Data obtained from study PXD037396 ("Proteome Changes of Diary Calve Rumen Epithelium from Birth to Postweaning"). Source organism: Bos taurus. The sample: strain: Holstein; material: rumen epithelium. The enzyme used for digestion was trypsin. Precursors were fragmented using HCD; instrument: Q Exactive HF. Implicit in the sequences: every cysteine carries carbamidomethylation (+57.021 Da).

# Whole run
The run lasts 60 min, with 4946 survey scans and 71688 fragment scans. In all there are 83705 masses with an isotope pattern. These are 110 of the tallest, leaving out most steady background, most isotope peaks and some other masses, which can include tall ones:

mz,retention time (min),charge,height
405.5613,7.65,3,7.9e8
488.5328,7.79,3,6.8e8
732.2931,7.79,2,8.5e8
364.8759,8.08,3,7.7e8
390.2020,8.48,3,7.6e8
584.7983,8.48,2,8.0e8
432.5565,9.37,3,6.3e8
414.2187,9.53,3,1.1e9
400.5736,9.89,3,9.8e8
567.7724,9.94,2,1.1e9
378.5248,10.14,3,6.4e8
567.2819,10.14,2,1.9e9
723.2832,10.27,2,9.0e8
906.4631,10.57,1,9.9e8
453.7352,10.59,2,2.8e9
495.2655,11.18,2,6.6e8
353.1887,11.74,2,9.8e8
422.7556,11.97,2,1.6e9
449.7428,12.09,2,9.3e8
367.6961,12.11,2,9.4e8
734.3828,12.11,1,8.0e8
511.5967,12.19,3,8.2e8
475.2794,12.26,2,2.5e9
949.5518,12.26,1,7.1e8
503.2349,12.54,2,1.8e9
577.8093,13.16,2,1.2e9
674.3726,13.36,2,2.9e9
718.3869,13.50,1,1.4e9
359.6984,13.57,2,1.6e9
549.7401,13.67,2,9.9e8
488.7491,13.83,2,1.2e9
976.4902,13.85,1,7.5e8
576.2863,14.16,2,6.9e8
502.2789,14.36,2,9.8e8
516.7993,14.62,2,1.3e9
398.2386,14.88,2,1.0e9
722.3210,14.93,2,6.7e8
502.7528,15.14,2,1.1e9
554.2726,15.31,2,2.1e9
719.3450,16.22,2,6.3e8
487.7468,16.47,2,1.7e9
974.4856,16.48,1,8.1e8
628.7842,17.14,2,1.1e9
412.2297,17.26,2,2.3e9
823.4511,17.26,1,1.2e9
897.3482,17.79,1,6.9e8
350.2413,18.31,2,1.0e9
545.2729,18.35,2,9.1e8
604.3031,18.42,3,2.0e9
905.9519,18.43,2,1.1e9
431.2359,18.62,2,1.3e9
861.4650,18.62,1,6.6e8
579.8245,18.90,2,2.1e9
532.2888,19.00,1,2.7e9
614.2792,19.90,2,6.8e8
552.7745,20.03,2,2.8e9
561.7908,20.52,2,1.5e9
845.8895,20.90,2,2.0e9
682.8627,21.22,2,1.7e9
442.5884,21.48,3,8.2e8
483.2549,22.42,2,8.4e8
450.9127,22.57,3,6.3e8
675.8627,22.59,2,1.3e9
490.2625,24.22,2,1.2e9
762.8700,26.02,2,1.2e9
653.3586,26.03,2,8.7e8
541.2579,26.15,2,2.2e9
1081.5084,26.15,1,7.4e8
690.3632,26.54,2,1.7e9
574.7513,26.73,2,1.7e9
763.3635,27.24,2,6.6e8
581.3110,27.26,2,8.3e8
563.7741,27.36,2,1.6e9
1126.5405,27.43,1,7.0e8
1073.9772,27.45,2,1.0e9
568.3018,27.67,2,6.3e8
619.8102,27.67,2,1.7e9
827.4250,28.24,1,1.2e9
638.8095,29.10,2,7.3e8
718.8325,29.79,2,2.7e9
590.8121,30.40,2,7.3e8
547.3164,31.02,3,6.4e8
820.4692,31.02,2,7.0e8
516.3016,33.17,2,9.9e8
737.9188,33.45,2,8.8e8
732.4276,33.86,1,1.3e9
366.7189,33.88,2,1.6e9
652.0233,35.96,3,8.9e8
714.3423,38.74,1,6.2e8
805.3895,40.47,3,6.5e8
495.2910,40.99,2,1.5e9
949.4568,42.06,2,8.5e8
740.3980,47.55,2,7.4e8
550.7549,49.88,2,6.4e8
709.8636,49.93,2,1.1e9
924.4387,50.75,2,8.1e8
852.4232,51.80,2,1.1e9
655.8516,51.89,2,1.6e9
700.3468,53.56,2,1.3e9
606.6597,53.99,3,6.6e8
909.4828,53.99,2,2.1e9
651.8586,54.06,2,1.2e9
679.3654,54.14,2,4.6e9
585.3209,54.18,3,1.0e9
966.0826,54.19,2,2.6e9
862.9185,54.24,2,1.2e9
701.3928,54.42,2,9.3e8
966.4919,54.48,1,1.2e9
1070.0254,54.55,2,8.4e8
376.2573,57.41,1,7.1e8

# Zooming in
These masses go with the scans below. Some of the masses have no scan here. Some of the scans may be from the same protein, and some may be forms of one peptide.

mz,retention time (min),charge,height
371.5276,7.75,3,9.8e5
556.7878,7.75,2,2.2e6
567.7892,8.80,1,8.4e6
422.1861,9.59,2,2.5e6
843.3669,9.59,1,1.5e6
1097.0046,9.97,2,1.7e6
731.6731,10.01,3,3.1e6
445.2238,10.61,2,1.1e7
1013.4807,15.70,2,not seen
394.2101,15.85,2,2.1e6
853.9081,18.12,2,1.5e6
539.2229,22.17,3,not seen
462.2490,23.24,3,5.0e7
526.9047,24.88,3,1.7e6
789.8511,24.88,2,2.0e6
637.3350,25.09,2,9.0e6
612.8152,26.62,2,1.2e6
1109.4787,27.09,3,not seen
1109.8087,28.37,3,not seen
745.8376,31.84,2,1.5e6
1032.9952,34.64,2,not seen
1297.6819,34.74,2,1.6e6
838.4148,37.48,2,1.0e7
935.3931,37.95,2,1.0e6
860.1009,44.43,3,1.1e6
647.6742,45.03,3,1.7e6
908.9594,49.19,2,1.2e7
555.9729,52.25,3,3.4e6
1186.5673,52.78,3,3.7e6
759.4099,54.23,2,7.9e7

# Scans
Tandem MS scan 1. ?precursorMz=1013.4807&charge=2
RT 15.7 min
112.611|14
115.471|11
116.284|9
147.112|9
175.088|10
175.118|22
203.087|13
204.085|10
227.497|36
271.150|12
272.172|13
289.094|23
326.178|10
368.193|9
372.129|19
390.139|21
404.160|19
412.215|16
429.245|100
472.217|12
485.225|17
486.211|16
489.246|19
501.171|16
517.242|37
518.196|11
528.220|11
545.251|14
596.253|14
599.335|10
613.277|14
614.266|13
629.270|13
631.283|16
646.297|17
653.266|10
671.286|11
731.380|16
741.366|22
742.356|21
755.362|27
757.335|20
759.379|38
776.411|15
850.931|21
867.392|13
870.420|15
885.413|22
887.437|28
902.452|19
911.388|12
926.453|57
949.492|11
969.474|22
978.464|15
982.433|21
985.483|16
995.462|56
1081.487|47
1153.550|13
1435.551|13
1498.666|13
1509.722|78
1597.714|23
Candidate: MASNLPSTADSSHQAVPANK (90%)
Source protein: Spermatogenesis associated serine rich 2 like (SPATS2L, A0A3Q1NMR2)
What each peak is: y1 147.112 | y4 429.245 | y11 1153.550 | y15 1509.722 | y15^2 755.362 | b2 203.087 | b4 404.160 | b5 517.242 | b15 1498.666 | b16 1597.714 | y4-NH3 412.215 | a2 175.088 | a5 489.246

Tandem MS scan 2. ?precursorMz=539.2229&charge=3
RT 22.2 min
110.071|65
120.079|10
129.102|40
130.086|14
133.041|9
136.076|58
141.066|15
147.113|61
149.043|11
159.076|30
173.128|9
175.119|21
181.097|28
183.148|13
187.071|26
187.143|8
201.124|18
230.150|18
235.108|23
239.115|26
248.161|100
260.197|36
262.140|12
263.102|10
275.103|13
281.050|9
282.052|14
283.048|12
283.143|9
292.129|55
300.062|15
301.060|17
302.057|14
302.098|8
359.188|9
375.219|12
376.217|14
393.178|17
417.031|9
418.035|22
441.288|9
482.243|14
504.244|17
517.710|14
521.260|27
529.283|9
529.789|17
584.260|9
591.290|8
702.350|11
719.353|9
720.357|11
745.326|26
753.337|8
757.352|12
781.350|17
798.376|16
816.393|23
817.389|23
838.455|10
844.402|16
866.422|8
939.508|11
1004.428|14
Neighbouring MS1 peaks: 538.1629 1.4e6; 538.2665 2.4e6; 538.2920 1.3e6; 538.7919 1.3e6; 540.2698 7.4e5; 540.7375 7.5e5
Candidate: GEDFYCVTCHEAK (99%)
Source protein: Four and a half LIM domains protein 1 (FHL1, A0AAA9S5Q9)
What each peak is: y1 147.113 | y6 745.326 | y7 844.402 | y8 1004.428 | b2 187.071 | b3 302.098 | y1-H2O 129.102 | y1-NH3 130.086 | y2-NH3 201.124 | a2 159.076 | immonium H 110.071 | immonium F 120.079 | immonium C(cam) 133.041 | immonium Y 136.076

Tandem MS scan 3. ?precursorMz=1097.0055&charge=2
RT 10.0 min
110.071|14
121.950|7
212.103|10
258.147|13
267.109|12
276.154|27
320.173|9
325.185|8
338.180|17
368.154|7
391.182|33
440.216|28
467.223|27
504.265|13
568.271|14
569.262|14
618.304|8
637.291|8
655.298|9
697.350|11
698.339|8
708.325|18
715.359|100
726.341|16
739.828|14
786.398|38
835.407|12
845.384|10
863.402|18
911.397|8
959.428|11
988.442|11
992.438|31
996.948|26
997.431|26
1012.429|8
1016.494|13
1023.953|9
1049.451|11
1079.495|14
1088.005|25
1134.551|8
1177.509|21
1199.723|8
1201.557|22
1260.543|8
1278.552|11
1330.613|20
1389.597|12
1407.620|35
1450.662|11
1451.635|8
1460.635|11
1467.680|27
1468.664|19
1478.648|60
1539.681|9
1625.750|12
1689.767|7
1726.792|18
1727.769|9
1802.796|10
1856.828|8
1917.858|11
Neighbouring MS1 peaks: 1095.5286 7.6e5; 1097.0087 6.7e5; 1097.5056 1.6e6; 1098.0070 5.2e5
Candidate: VTHETSAHEGQTEAPNIDEK (99%)
Source protein: Ubiquitin carboxyl-terminal hydrolase isozyme L3 (UCHL3, Q2TBG8)
What each peak is: y2 276.154 | y3 391.182 | y4 504.265 | y5 618.304 | y6 715.359 | y7 786.398 | y9 1016.494 | y11 1201.557 | y12 1330.613 | y13 1467.680 | y15 1625.750 | y16 1726.792 | y18^2 996.948 | b3 338.180 | b4 467.223 | b5 568.271 | b6 655.298 | b7 726.341 | b8 863.402 | b9 992.438 | b10 1049.451 | b11 1177.509 | b12 1278.552 | b13 1407.620 | b14 1478.648 | b14^2 739.828 | b16 1689.767 | b16^2 845.384 | b17 1802.796 | b18 1917.858 | b18^2 959.428 | b19^2 1023.953 | y2-H2O 258.147 | y6-H2O 697.350 | y6-NH3 698.339 | y13-NH3 1450.662 | y18-NH3^2 988.442 | b3-H2O 320.173 | b6-H2O 637.291 | b7-H2O 708.325 | b12-H2O 1260.543 | b13-H2O 1389.597 | b14-H2O 1460.635 | a8 835.407 | precursor-H2O^2 1088.005 | int PN 212.103 | int HE 267.109 | int PNI 325.185 | int THE 368.154 | int PNID 440.216 | immonium H 110.071

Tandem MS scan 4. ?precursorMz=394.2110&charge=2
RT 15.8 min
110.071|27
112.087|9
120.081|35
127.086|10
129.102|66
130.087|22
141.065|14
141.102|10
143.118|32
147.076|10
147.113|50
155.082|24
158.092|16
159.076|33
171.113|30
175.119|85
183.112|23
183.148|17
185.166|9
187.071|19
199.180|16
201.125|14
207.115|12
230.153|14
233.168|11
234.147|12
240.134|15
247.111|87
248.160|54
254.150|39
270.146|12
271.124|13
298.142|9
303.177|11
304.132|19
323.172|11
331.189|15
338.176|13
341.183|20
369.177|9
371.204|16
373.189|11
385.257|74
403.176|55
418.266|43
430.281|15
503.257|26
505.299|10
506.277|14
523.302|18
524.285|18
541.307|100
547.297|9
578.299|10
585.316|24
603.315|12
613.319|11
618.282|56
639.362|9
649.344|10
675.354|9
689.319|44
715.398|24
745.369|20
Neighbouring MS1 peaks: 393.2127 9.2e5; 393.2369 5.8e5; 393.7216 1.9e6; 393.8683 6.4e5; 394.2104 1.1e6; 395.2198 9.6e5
Candidate: not identified

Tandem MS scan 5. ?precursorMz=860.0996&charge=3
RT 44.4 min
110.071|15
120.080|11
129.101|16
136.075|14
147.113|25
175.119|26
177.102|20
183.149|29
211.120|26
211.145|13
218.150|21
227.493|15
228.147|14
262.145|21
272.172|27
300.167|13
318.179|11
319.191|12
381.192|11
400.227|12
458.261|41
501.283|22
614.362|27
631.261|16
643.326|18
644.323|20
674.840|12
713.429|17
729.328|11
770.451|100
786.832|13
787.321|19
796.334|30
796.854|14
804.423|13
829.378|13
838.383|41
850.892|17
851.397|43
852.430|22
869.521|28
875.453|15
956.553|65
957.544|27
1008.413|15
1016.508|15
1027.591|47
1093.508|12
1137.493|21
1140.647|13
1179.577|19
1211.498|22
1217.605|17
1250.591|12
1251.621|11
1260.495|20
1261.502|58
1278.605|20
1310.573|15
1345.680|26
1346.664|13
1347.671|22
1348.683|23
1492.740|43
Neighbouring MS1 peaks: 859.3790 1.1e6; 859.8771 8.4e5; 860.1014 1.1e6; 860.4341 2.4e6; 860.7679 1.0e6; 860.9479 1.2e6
Candidate: GNTPLHLACEQGCLASVGVLTQPR (99%)
Source protein: NF-kappa-B inhibitor alpha (NFKBIA, Q8WNW7)
What each peak is: y1 175.119 | y2 272.172 | y3 400.227 | y4 501.283 | y5 614.362 | y6 713.429 | y7 770.451 | y8 869.521 | y9 956.553 | y10 1027.591 | b10 1093.508 | immonium H 110.071

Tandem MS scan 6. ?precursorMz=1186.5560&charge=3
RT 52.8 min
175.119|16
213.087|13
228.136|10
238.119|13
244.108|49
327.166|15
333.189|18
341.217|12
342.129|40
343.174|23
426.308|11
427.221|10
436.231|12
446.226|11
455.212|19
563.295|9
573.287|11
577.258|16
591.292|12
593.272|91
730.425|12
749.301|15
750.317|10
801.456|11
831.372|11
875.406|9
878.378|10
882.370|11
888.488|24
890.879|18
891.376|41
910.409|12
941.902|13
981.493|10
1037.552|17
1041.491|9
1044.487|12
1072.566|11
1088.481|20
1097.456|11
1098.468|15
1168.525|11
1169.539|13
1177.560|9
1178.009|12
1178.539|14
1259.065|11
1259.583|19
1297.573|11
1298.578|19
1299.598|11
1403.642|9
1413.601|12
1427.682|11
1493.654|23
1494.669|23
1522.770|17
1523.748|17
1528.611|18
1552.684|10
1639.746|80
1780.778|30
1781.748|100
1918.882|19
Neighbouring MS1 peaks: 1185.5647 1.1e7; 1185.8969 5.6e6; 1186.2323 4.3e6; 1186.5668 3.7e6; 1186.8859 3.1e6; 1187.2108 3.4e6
Candidate: LGLGIDEDEVTAEEPSAAVPDEIPPLEGDEDASR and a sodium ion in place of a proton (+21.982 Da), position not fixed by the fragments (40%) or something else (60%)
Source protein: Heat shock protein HSP 90-beta (HSP90AB1, Q76LV1), if the peptide is right
What each peak is: y1 175.119 | y3 333.189 | y5 577.258 | y7 749.301 | y10 1088.481 | y11^2 593.272 | y13 1427.682 | y15 1639.746 | y24^2 1259.065 | y29^2 1552.684 | b4 341.217 | b10 1041.491 | b14 1493.654 | b19 1918.882 | y11-NH3 1168.525 | y25-H2O^2 1299.598 | int GLG 228.136 | int PSAA 327.166 | int PDE 342.129 | int PDEI 455.212 | b14+i 1494.669

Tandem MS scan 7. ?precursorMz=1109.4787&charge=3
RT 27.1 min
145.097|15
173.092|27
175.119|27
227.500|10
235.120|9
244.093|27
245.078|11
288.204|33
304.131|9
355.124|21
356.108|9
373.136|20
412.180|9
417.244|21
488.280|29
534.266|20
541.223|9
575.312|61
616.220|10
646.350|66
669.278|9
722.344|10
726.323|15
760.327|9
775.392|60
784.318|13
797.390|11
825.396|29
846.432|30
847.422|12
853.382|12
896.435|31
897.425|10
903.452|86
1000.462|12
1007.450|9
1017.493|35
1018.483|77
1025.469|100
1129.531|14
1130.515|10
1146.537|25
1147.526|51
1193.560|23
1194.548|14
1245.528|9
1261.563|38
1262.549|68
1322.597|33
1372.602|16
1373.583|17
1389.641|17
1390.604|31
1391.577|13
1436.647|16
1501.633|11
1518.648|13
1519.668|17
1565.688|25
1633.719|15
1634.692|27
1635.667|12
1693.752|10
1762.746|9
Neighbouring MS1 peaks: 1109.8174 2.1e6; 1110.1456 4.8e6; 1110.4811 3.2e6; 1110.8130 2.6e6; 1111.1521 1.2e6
Candidate: TAMSTPHVAEPAENEQDEQDENGAEASAELR (99%)
Source protein: Moesin (MSN, Q2HJ49)
What each peak is: y1 175.119 | y2 288.204 | y3 417.244 | y4 488.280 | y5 575.312 | y6 646.350 | y7 775.392 | y8 846.432 | y9 903.452 | y10 1017.493 | y11 1146.537 | y12 1261.563 | y14 1518.648 | b2 173.092 | b3 304.131 | b7 726.323 | b8 825.396 | b9 896.435 | b10 1025.469 | b12 1193.560 | b13 1322.597 | b14 1436.647 | b15 1565.688 | b16 1693.752 | y10-NH3 1000.462 | y13-NH3 1372.602 | y14-NH3 1501.633 | b10-H2O 1007.450 | a2 145.097 | int PH 235.120 | int EN 244.093 | int DE 245.078 | int ENE-H2O 355.124 | int ENE 373.136 | int PAEN 412.180 | int PHVAE 534.266 | int PAENE 541.223 | int PAENEQ 669.278

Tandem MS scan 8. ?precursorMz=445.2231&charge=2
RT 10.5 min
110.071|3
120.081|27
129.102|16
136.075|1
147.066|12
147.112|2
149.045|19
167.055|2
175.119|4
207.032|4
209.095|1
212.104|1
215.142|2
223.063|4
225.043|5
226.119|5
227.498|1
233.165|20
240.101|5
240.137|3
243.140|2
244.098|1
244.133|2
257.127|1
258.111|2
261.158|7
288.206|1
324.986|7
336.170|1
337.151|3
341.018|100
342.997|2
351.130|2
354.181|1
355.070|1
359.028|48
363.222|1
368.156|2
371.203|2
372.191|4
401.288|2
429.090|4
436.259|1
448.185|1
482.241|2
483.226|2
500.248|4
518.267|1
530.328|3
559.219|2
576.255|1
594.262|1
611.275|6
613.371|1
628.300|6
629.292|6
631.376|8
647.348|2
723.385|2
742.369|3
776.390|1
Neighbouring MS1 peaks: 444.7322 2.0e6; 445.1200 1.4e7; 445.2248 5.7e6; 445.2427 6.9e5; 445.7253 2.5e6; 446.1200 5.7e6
Candidate: (pyro)-QQIFENK (98%)
Source protein: non-specific serine/threonine protein kinase (SLK, G3X696)
What each peak is: y1 147.112 | y2 261.158 | b2 240.101 | b4 500.248 | b5 629.292 | y1-H2O 129.102 | y2-NH3 244.133 | y3-H2O 372.191 | b4-H2O 482.241 | b4-NH3 483.226 | b5-H2O 611.275 | a2 212.104 | immonium F 120.081

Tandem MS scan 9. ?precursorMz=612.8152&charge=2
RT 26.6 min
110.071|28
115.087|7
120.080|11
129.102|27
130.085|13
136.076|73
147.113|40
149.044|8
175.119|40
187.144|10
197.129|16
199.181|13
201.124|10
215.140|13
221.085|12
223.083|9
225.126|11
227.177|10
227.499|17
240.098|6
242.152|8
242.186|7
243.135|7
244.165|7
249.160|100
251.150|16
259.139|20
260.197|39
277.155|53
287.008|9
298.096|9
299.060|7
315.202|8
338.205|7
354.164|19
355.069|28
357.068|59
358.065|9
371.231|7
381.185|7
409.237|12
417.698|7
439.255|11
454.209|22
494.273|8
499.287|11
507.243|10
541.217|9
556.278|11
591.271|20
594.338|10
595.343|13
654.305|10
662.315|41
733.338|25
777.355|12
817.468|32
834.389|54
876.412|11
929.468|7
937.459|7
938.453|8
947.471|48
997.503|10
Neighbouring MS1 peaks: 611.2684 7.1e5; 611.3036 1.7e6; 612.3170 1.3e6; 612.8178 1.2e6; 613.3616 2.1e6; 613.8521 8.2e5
Candidate: YLLTAAHCFK picked at isotope +1 (99%)
Source protein: Transmembrane protease serine (TMPRSS11BNL, A0A3Q1MRJ0)
What each peak is: y1 147.113 | y3 454.209 | y4 591.271 | y5 662.315 | y6 733.338 | y7 834.389 | y7^2 417.698 | y8 947.471 | b2 277.155 | y1-H2O 129.102 | y1-NH3 130.085 | y8-H2O 929.468 | b2-H2O 259.139 | a2 249.160 | int LT-CO 187.144 | int LT-H2O 197.129 | int LT 215.140 | int HC 298.096 | int TAAH 381.185 | immonium H 110.071 | immonium F 120.080 | immonium Y 136.076

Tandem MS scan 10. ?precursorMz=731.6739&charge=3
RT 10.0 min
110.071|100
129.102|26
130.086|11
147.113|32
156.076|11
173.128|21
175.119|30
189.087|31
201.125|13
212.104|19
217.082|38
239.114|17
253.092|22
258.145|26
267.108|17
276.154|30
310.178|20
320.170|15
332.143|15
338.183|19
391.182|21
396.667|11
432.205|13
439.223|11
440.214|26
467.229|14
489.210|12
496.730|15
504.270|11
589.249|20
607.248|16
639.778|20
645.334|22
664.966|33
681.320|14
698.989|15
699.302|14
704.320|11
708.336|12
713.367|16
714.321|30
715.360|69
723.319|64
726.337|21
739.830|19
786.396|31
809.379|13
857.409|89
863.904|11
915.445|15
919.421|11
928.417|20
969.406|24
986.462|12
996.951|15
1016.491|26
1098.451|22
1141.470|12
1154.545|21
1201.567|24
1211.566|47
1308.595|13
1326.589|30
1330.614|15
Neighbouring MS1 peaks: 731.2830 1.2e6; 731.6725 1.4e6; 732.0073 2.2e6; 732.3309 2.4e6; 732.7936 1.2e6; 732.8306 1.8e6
Same neutral mass as scan 3, at another charge and at about the same time. The peaks in common include scan 3's y3, y4, y6, y7, y9, y11, y12 and y18^2.
Candidate: VTHETSAHEGQTEAPNIDEK (99%)
Source protein: Ubiquitin carboxyl-terminal hydrolase isozyme L3 (UCHL3, Q2TBG8)
What each peak is: y1 147.113 | y2 276.154 | y3 391.182 | y4 504.270 | y6 715.360 | y7 786.396 | y8 915.445 | y9 1016.491 | y11 1201.567 | y12 1330.614 | y16^2 863.904 | y17^2 928.417 | y18^2 996.951 | y18^3 664.966 | b2 201.125 | b3 338.183 | b4 467.229 | b7 726.337 | b8^2 432.205 | b9^2 496.730 | b12^2 639.778 | b13^2 704.320 | b14^2 739.830 | y1-H2O 129.102 | y1-NH3 130.086 | y2-H2O 258.145 | y17-H2O^2 919.421 | b3-H2O 320.170 | b7-H2O 708.336 | a2 173.128 | int TS 189.087 | int PN 212.104 | int TH 239.114 | int HE 267.108 | int PNID 440.214 | immonium H 110.071
Further peaks fit a co-eluting peptide: SEM(ox)ECQNQEYK, 2+, precursor 731.28. Ions: b2 217.082 | y2 310.178 | y3 439.223 | y5 681.320 | y6 809.379 | y7 969.406 | y8 1098.451

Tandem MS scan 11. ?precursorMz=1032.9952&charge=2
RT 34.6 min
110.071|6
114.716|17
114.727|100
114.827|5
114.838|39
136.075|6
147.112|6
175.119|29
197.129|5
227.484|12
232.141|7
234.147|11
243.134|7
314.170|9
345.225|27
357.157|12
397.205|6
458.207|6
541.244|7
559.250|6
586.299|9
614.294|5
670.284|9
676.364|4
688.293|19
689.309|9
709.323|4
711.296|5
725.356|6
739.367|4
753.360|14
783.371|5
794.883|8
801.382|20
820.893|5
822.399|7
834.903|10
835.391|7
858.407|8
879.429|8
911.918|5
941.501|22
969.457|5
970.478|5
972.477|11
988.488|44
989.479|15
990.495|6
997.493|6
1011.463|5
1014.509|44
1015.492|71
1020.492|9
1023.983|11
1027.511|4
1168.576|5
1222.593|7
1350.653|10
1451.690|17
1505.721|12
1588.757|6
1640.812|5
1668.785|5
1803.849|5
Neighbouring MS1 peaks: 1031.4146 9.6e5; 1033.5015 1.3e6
Candidate: LEAYHTQTTPLVEYYSK, carrying a sodium ion in place of a proton (+21.982 Da) at an undetermined site (90%)
Source protein: Adenylate kinase 2, mitochondrial (AK2, P08166)
What each peak is: y1 147.112 | y2 234.147 | y3 397.205 | y5 711.296 | y8 1020.492 | y10 1222.593 | y11 1350.653 | y12 1451.690 | y13 1588.757 | y13^2 794.883 | y15^2 911.918 | b2 243.134 | b3 314.170 | b5 614.294 | b13 1505.721 | b13^2 753.360 | b14 1668.785 | b14^2 834.903 | a5 586.299 | precursor-H2O^2 1023.983 | immonium H 110.071 | immonium Y 136.075

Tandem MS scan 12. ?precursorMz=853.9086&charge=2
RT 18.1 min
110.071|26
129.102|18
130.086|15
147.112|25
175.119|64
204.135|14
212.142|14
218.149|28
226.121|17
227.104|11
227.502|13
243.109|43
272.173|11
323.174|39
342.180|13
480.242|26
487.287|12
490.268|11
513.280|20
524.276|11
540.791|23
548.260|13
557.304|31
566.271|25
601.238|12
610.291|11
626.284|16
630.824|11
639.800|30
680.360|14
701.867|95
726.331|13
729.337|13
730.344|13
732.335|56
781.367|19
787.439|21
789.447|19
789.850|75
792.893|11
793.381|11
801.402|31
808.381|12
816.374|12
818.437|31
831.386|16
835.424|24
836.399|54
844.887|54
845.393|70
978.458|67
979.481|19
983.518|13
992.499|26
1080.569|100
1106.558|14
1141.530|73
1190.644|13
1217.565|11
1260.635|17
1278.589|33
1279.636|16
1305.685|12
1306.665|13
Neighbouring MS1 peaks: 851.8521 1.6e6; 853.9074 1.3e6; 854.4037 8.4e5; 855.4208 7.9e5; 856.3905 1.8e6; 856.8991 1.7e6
Candidate: KN(deam)GQHYCGASLISDR (90%)
Source protein: Transmembrane protease serine (TMPRSS11BNL, A0A3Q1MRJ0)
What each peak is: y1 175.119 | y4 490.268 | y8 818.437 | y9 978.458 | y10 1141.530 | y11 1278.589 | y11^2 639.800 | y13^2 732.335 | y14^2 789.850 | b5 566.271 | b6 729.337 | y8-NH3 801.402 | b2-H2O 226.121 | b2-NH3 227.104 | b5-H2O 548.260 | precursor-H2O^2 844.887 | precursor-NH3^2 845.393 | immonium H 110.071

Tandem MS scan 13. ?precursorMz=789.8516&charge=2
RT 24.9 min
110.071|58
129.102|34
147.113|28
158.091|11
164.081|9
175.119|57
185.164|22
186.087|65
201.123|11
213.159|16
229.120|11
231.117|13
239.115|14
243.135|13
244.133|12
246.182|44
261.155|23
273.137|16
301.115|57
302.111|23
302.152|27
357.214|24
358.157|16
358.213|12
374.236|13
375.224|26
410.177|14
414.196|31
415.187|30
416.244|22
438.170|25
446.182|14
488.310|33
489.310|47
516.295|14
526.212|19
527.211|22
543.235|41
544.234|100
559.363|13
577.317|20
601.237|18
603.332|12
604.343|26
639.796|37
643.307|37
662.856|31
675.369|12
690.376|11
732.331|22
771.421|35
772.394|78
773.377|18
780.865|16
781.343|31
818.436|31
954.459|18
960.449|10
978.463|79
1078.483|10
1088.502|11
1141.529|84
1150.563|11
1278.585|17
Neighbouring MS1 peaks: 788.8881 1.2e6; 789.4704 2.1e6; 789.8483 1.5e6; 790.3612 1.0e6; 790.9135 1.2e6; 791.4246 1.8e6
Against scan 12, the neutral mass is about 128.11 Da lighter. Recurring here: scan 12's y1, y8, y9, y10, y11, y11^2 and y13^2. Moved by the same mass: scan 12's b6 to 601.237 (b5 here).
Candidate: N(deam)GQHYCGASLISDR (99%)
Source protein: Transmembrane protease serine (TMPRSS11BNL, A0A3Q1MRJ0)
What each peak is: y1 175.119 | y6 690.376 | y8 818.436 | y9 978.463 | y10 1141.529 | y11 1278.585 | y11^2 639.796 | y13^2 732.331 | b3 301.115 | b4 438.170 | b5 601.237 | y1-NH3 158.091 | y9-H2O 960.449 | a4 410.177 | precursor-NH3^2 781.343 | immonium H 110.071

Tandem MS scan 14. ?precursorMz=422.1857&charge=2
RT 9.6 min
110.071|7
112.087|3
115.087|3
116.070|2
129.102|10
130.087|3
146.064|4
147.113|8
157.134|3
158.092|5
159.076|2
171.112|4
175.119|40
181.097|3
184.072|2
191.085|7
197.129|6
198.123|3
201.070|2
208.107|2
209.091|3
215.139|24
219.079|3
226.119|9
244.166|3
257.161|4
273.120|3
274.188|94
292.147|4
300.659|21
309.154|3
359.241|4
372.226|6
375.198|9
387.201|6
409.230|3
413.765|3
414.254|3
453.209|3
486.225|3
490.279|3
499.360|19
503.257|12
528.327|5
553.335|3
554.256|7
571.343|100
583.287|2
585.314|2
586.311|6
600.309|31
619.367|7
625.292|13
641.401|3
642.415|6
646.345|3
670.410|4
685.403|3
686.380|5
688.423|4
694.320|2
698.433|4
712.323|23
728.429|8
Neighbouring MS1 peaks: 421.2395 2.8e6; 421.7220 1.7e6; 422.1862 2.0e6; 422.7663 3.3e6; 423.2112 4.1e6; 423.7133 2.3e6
Candidate: MSATYDR (99%)
Source protein: Transmembrane protease serine (TMPRSS11BNL, A0A3Q1MRJ0)
What each peak is: y1 175.119 | y3 453.209 | y4 554.256 | y5 625.292 | y6 712.323 | b2 219.079 | y1-NH3 158.092 | y2-NH3 273.120 | y6-H2O 694.320 | b2-H2O 201.070 | a2 191.085 | immonium R-NH3 112.087

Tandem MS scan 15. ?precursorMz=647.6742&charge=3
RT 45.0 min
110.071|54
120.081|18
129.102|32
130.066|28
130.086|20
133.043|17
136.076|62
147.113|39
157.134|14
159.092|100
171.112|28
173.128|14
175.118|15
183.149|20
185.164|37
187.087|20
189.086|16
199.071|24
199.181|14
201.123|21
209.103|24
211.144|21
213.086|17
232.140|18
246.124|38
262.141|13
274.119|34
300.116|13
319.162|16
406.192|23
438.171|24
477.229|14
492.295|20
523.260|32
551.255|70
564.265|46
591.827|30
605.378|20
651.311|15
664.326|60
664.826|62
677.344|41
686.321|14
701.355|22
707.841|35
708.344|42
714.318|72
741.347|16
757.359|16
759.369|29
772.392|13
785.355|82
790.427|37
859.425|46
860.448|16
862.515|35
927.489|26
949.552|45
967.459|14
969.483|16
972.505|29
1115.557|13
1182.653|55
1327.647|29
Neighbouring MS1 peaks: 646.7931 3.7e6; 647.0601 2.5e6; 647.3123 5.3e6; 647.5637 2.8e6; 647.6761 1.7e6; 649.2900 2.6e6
Candidate: TPCSSLLPLLSAHTATSGK (90%)
Source protein: Spermatogenesis associated serine rich 2 like (SPATS2L, A0A3Q1NMR2)
What each peak is: y1 147.113 | y7 701.355 | y8 772.392 | y9 859.425 | y10 972.505 | y12 1182.653 | y12^2 591.827 | b7 759.369 | y1-H2O 129.102 | y1-NH3 130.086 | b17-H2O^2 860.448 | a2 171.112 | immonium H 110.071 | immonium C(cam) 133.043

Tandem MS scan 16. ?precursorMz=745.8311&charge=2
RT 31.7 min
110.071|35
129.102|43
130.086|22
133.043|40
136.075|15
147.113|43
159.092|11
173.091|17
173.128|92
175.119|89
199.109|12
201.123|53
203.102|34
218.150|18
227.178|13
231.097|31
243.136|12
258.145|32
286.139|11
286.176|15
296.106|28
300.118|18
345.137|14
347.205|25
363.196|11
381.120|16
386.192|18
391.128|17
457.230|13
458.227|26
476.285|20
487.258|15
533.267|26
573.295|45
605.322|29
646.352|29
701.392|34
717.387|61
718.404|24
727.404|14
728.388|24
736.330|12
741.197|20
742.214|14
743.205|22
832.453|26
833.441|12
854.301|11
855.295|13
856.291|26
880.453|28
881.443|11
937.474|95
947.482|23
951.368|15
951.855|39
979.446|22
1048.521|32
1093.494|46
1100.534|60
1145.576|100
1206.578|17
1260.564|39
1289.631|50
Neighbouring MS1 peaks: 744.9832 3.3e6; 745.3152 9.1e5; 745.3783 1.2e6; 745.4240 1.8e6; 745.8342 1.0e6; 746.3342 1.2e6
Candidate: TECYGYALADATR (99%)
Source protein: Serine/threonine-protein phosphatase (PPP5C, F1N719)
What each peak is: y1 175.119 | y3 347.205 | y5 533.267 | y6 646.352 | y7 717.387 | y8 880.453 | y9 937.474 | y10 1100.534 | y11 1260.564 | b2 231.097 | b3 391.128 | a2 203.102 | int CYG 381.120 | immonium C(cam) 133.043 | immonium Y 136.075
Further peaks fit a co-eluting peptide: SLGSPTDNLELSTR, 2+, precursor 745.38. Ions: b2 201.123 | b3 258.145 | y3 363.196 | y4 476.285 | y5 605.322 | y6 718.404 | y7 832.453 | y8 947.482 | y9 1048.521 | y10 1145.576 | y12 1289.631

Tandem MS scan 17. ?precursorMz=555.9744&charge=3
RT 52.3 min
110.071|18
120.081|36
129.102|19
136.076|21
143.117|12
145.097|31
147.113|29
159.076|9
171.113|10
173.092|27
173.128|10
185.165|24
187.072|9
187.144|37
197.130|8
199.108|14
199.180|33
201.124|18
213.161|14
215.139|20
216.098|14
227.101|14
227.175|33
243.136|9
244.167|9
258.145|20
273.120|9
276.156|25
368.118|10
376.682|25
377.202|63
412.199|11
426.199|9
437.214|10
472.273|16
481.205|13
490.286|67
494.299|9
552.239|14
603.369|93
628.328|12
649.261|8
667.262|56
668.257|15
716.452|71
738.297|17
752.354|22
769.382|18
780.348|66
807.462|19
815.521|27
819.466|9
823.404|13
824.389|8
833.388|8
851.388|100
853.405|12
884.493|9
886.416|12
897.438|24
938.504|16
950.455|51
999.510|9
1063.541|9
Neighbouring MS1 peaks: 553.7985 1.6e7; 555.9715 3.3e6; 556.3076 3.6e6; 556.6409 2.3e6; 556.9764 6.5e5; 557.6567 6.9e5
Candidate: GELHDDIAVILLTEK (99%)
Source protein: Transmembrane protease serine (TMPRSS11BNL, A0A3Q1MRJ0)
What each peak is: y1 147.113 | y2 276.156 | y3 377.202 | y4 490.286 | y5 603.369 | y6 716.452 | y7 815.521 | b2 187.072 | b4 437.214 | b5 552.239 | b6 667.262 | b7 780.348 | b8 851.388 | b8^2 426.199 | b9 950.455 | b10 1063.541 | y1-H2O 129.102 | y2-H2O 258.145 | y4-H2O 472.273 | b6-H2O 649.261 | a2 159.076 | a7 752.354 | int AV-CO 143.117 | int AV 171.113 | int VI-CO 185.165 | int LT-CO 187.144 | int LT-H2O 197.130 | int IL-CO 199.180 | int VI 213.161 | int LT 215.139 | int IL 227.175 | int HDD 368.118 | int LHDD 481.205 | immonium H 110.071

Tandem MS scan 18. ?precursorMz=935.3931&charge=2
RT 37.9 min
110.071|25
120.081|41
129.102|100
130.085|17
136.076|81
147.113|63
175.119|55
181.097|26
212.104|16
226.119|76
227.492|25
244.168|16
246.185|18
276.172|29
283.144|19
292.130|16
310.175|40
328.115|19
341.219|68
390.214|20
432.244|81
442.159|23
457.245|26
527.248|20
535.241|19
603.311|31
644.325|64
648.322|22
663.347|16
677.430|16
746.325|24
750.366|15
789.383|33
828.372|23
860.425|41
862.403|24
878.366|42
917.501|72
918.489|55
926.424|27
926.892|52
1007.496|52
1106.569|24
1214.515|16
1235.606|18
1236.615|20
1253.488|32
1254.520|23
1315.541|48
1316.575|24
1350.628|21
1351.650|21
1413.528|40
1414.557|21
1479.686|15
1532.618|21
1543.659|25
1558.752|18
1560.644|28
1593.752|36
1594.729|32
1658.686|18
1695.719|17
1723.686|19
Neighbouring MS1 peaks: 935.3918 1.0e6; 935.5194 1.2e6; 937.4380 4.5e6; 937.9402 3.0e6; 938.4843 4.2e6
Candidate: NPDDITQEEYGEFYK, carrying a sodium ion in place of a proton (+21.982 Da) at an undetermined site (90%)
Source protein: Heat shock protein HSP 90-beta (HSP90AB1, Q76LV1)
What each peak is: y1 147.113 | y2 310.175 | y3 457.245 | y9 1214.515 | y10 1315.541 | y12 1543.659 | y13 1658.686 | y14^2 878.366 | b2 212.104 | b4 442.159 | b12 1413.528 | b14 1723.686 | y1-H2O 129.102 | y1-NH3 130.085 | precursor-NH3^2 926.892 | int PDD 328.115 | immonium F 120.081 | immonium Y 136.076

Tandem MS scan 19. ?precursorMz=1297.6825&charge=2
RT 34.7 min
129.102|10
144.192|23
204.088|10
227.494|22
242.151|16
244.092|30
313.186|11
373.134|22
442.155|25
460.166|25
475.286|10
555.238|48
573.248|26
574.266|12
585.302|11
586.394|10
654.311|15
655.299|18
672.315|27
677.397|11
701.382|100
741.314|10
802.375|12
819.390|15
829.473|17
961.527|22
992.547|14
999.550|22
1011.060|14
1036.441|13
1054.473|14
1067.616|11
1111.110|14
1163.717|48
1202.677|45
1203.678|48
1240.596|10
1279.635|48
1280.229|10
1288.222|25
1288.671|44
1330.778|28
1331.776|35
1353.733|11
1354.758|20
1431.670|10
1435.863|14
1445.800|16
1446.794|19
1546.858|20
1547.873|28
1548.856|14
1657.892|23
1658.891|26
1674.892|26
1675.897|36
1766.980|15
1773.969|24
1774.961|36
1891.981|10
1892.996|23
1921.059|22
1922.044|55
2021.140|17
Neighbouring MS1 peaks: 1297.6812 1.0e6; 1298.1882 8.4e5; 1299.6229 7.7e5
Candidate: AVAAASGGAGDAMESGKPGPVQVVLVQK (90%)
Source protein: ATL3 protein (ATL3, A5PJD6)
What each peak is: y5 586.394 | y11 1163.717 | y14 1435.863 | y17 1766.980 | b3 242.151 | b4 313.186 | b8 585.302 | b17 1431.670 | y1-H2O 129.102 | y15-NH3 1547.873 | precursor-H2O^2 1288.671

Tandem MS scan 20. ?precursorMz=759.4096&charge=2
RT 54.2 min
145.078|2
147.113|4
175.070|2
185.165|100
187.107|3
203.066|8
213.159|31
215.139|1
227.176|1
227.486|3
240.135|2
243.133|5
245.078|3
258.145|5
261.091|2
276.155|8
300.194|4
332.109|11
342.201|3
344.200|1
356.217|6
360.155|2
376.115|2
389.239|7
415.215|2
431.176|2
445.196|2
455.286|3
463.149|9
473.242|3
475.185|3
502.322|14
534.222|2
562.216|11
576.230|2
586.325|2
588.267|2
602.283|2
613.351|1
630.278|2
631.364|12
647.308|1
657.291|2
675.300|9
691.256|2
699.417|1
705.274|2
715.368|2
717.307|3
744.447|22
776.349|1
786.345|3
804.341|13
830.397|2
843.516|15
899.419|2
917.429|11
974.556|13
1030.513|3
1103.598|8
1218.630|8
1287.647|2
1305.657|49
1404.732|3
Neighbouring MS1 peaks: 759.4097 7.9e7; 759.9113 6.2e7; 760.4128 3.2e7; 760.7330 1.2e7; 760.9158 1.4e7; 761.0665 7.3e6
Candidate: LVSDEMVLELIEK (99%)
Source protein: Adenylate kinase 2, mitochondrial (AK2, P08166)
What each peak is: y1 147.113 | y2 276.155 | y3 389.239 | y4 502.322 | y5 631.364 | y6 744.447 | y7 843.516 | y8 974.556 | y9 1103.598 | y10 1218.630 | y11 1305.657 | y12 1404.732 | b2 213.159 | b3 300.194 | b4 415.215 | b6 675.300 | y2-H2O 258.145 | y5-H2O 613.351 | y11-H2O 1287.647 | b6-H2O 657.291 | a2 185.165 | a6 647.308 | int SD-CO 175.070 | int VS 187.107 | int SD 203.066 | int LE-CO 215.139 | int LI 227.176 | int LE 243.133 | int DE 245.078 | int EM 261.091 | int SDE 332.109 | int VLE 342.201 | int MVL 344.200 | int LEL 356.217 | int DEM 376.115 | int VSDE 431.176 | int VLEL 455.286 | int SDEM 463.149 | int EMVL 473.242 | int DEMV 475.185

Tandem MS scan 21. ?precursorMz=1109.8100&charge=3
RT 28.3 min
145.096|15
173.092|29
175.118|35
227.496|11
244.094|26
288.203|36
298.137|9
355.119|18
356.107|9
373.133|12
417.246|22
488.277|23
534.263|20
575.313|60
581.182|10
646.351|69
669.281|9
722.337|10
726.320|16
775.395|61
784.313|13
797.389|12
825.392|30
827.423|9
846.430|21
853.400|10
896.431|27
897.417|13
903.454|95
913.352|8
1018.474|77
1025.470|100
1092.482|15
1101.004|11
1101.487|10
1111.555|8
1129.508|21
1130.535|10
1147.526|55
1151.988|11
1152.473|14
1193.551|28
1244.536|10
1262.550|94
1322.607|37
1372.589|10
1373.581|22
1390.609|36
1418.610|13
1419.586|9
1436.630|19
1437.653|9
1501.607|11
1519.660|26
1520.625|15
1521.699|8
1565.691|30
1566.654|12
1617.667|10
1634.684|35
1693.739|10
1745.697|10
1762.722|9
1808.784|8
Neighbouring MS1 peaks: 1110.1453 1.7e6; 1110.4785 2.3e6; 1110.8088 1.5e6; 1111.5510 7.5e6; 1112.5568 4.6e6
Against scan 7, this peptide measures about 0.99 Da heavier. Recurring here: scan 7's y2, y3, y4, y5, y6, y7, y8 and y9. Shifted by that mass: that scan's y10 to 1018.474, y11 to 1147.526, y12 to 1262.550, y14 to 1519.660.
Candidate: TAMSTPHVAEPAENEQDEQDEN(deam)GAEASAELR (99%)
Source protein: Moesin (MSN, Q2HJ49)
What each peak is: y1 175.118 | y2 288.203 | y3 417.246 | y4 488.277 | y5 575.313 | y6 646.351 | y7 775.395 | y8 846.430 | y9 903.454 | y10 1018.474 | y11 1147.526 | y12 1262.550 | y13 1390.609 | y14 1519.660 | y15 1634.684 | y16 1762.722 | y21^2 1151.988 | y26^2 1418.610 | b2 173.092 | b7 726.320 | b8 825.392 | b9 896.431 | b10 1025.470 | b12 1193.551 | b13 1322.607 | b14 1436.630 | b15 1565.691 | b16 1693.739 | b17 1808.784 | b29^2 1520.625 | y11-H2O 1129.508 | y12-H2O 1244.536 | y13-H2O 1372.589 | y13-NH3 1373.581 | y15-NH3 1617.667 | y16-NH3 1745.697 | a2 145.096 | int EN 244.094 | int AEP 298.137 | int ENE 373.133 | int PHVAE 534.263 | int PAENEQ 669.281

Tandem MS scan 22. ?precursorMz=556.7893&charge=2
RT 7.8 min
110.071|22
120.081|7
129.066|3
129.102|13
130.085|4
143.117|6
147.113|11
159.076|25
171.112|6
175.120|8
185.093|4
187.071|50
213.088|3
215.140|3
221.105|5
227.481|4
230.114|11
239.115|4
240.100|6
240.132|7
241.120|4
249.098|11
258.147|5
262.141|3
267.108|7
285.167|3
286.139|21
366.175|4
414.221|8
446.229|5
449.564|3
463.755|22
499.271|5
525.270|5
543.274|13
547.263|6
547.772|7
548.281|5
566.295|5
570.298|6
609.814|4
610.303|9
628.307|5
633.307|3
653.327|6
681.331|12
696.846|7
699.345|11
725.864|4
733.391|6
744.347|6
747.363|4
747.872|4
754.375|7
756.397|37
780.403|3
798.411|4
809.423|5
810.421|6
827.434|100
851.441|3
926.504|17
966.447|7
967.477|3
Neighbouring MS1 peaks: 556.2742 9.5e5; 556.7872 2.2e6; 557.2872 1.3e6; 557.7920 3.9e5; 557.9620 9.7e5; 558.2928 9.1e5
Candidate: DAVAGRPPSDK (99%)
Source protein: ATL3 protein (ATL3, A5PJD6)
What each peak is: y1 147.113 | y2 262.141 | y4 446.229 | y5 543.274 | y7 756.397 | y8 827.434 | y8^2 414.221 | y9 926.504 | y9^2 463.755 | y10^2 499.271 | b2 187.071 | b3 286.139 | b6 570.298 | b9 851.441 | y1-H2O 129.102 | y1-NH3 130.085 | y5-H2O 525.270 | y8-H2O 809.423 | a2 159.076 | a3 258.147 | int AG 129.066 | int AV-CO 143.117 | int AV 171.112 | int PS 185.093 | int AGR 285.167

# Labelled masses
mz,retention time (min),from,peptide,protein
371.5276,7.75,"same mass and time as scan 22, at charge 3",DAVAGRPPSDK,ATL3
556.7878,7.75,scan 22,DAVAGRPPSDK,ATL3
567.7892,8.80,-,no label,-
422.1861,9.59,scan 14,MSATYDR,TMPRSS11BNL
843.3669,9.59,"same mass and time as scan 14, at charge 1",MSATYDR,TMPRSS11BNL
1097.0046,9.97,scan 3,VTHETSAHEGQTEAPNIDEK,UCHL3
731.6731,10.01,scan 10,VTHETSAHEGQTEAPNIDEK,UCHL3
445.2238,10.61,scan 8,(pyro)-QQIFENK,SLK
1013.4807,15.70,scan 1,MASNLPSTADSSHQAVPANK,SPATS2L
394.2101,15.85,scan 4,no label,-
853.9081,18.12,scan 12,KN(deam)GQHYCGASLISDR,TMPRSS11BNL
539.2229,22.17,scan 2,GEDFYCVTCHEAK,FHL1
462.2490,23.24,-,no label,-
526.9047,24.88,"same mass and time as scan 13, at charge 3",N(deam)GQHYCGASLISDR,TMPRSS11BNL
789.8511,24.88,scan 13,N(deam)GQHYCGASLISDR,TMPRSS11BNL
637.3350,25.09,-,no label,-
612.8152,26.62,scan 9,YLLTAAHCFK picked at isotope +1,TMPRSS11BNL
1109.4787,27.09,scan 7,TAMSTPHVAEPAENEQDEQDENGAEASAELR,MSN
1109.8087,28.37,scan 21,TAMSTPHVAEPAENEQDEQDEN(deam)GAEASAELR,MSN
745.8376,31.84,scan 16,TECYGYALADATR,PPP5C
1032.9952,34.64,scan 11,"LEAYHTQTTPLVEYYSK plus a sodium ion in place of a proton (+21.982 Da), site not determined",AK2
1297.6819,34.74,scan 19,AVAAASGGAGDAMESGKPGPVQVVLVQK,ATL3
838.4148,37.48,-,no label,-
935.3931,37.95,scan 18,"NPDDITQEEYGEFYK, carrying a sodium ion in place of a proton (+21.982 Da) at an undetermined site",HSP90AB1
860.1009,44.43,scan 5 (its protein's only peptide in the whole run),GNTPLHLACEQGCLASVGVLTQPR,NFKBIA (rests on one peptide)
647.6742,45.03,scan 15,TPCSSLLPLLSAHTATSGK,SPATS2L
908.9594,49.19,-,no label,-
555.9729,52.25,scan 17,GELHDDIAVILLTEK,TMPRSS11BNL
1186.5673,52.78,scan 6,LGLGIDEDEVTAEEPSAAVPDEIPPLEGDEDASR with a sodium ion in place of a proton (+21.982 Da) (unlocalised) (only a guess),"HSP90AB1, if the peptide is right"
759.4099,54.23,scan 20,LVSDEMVLELIEK,AK2

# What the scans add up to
- Scans 1 and 15: 2 peptides of Spermatogenesis associated serine rich 2 like (SPATS2L, A0A3Q1NMR2). These scans cover residues 373-391 and 415-434 of its 566 residues.
- Scans 9, 12, 13, 14 and 17: 5 peptides of Transmembrane protease serine (TMPRSS11BNL, A0A3Q1MRJ0). These scans cover residues 178-184, 204-228 and 265-279 of its 416 residues.
- Scans 11 and 20: 2 peptides of Adenylate kinase 2, mitochondrial (AK2, P08166). These scans cover residues 75-87 and 189-205 of its 241 residues.
- Scans 19 and 22: 2 peptides of ATL3 protein (ATL3, A5PJD6). These scans cover residues 7-34 and 528-538 of its 541 residues.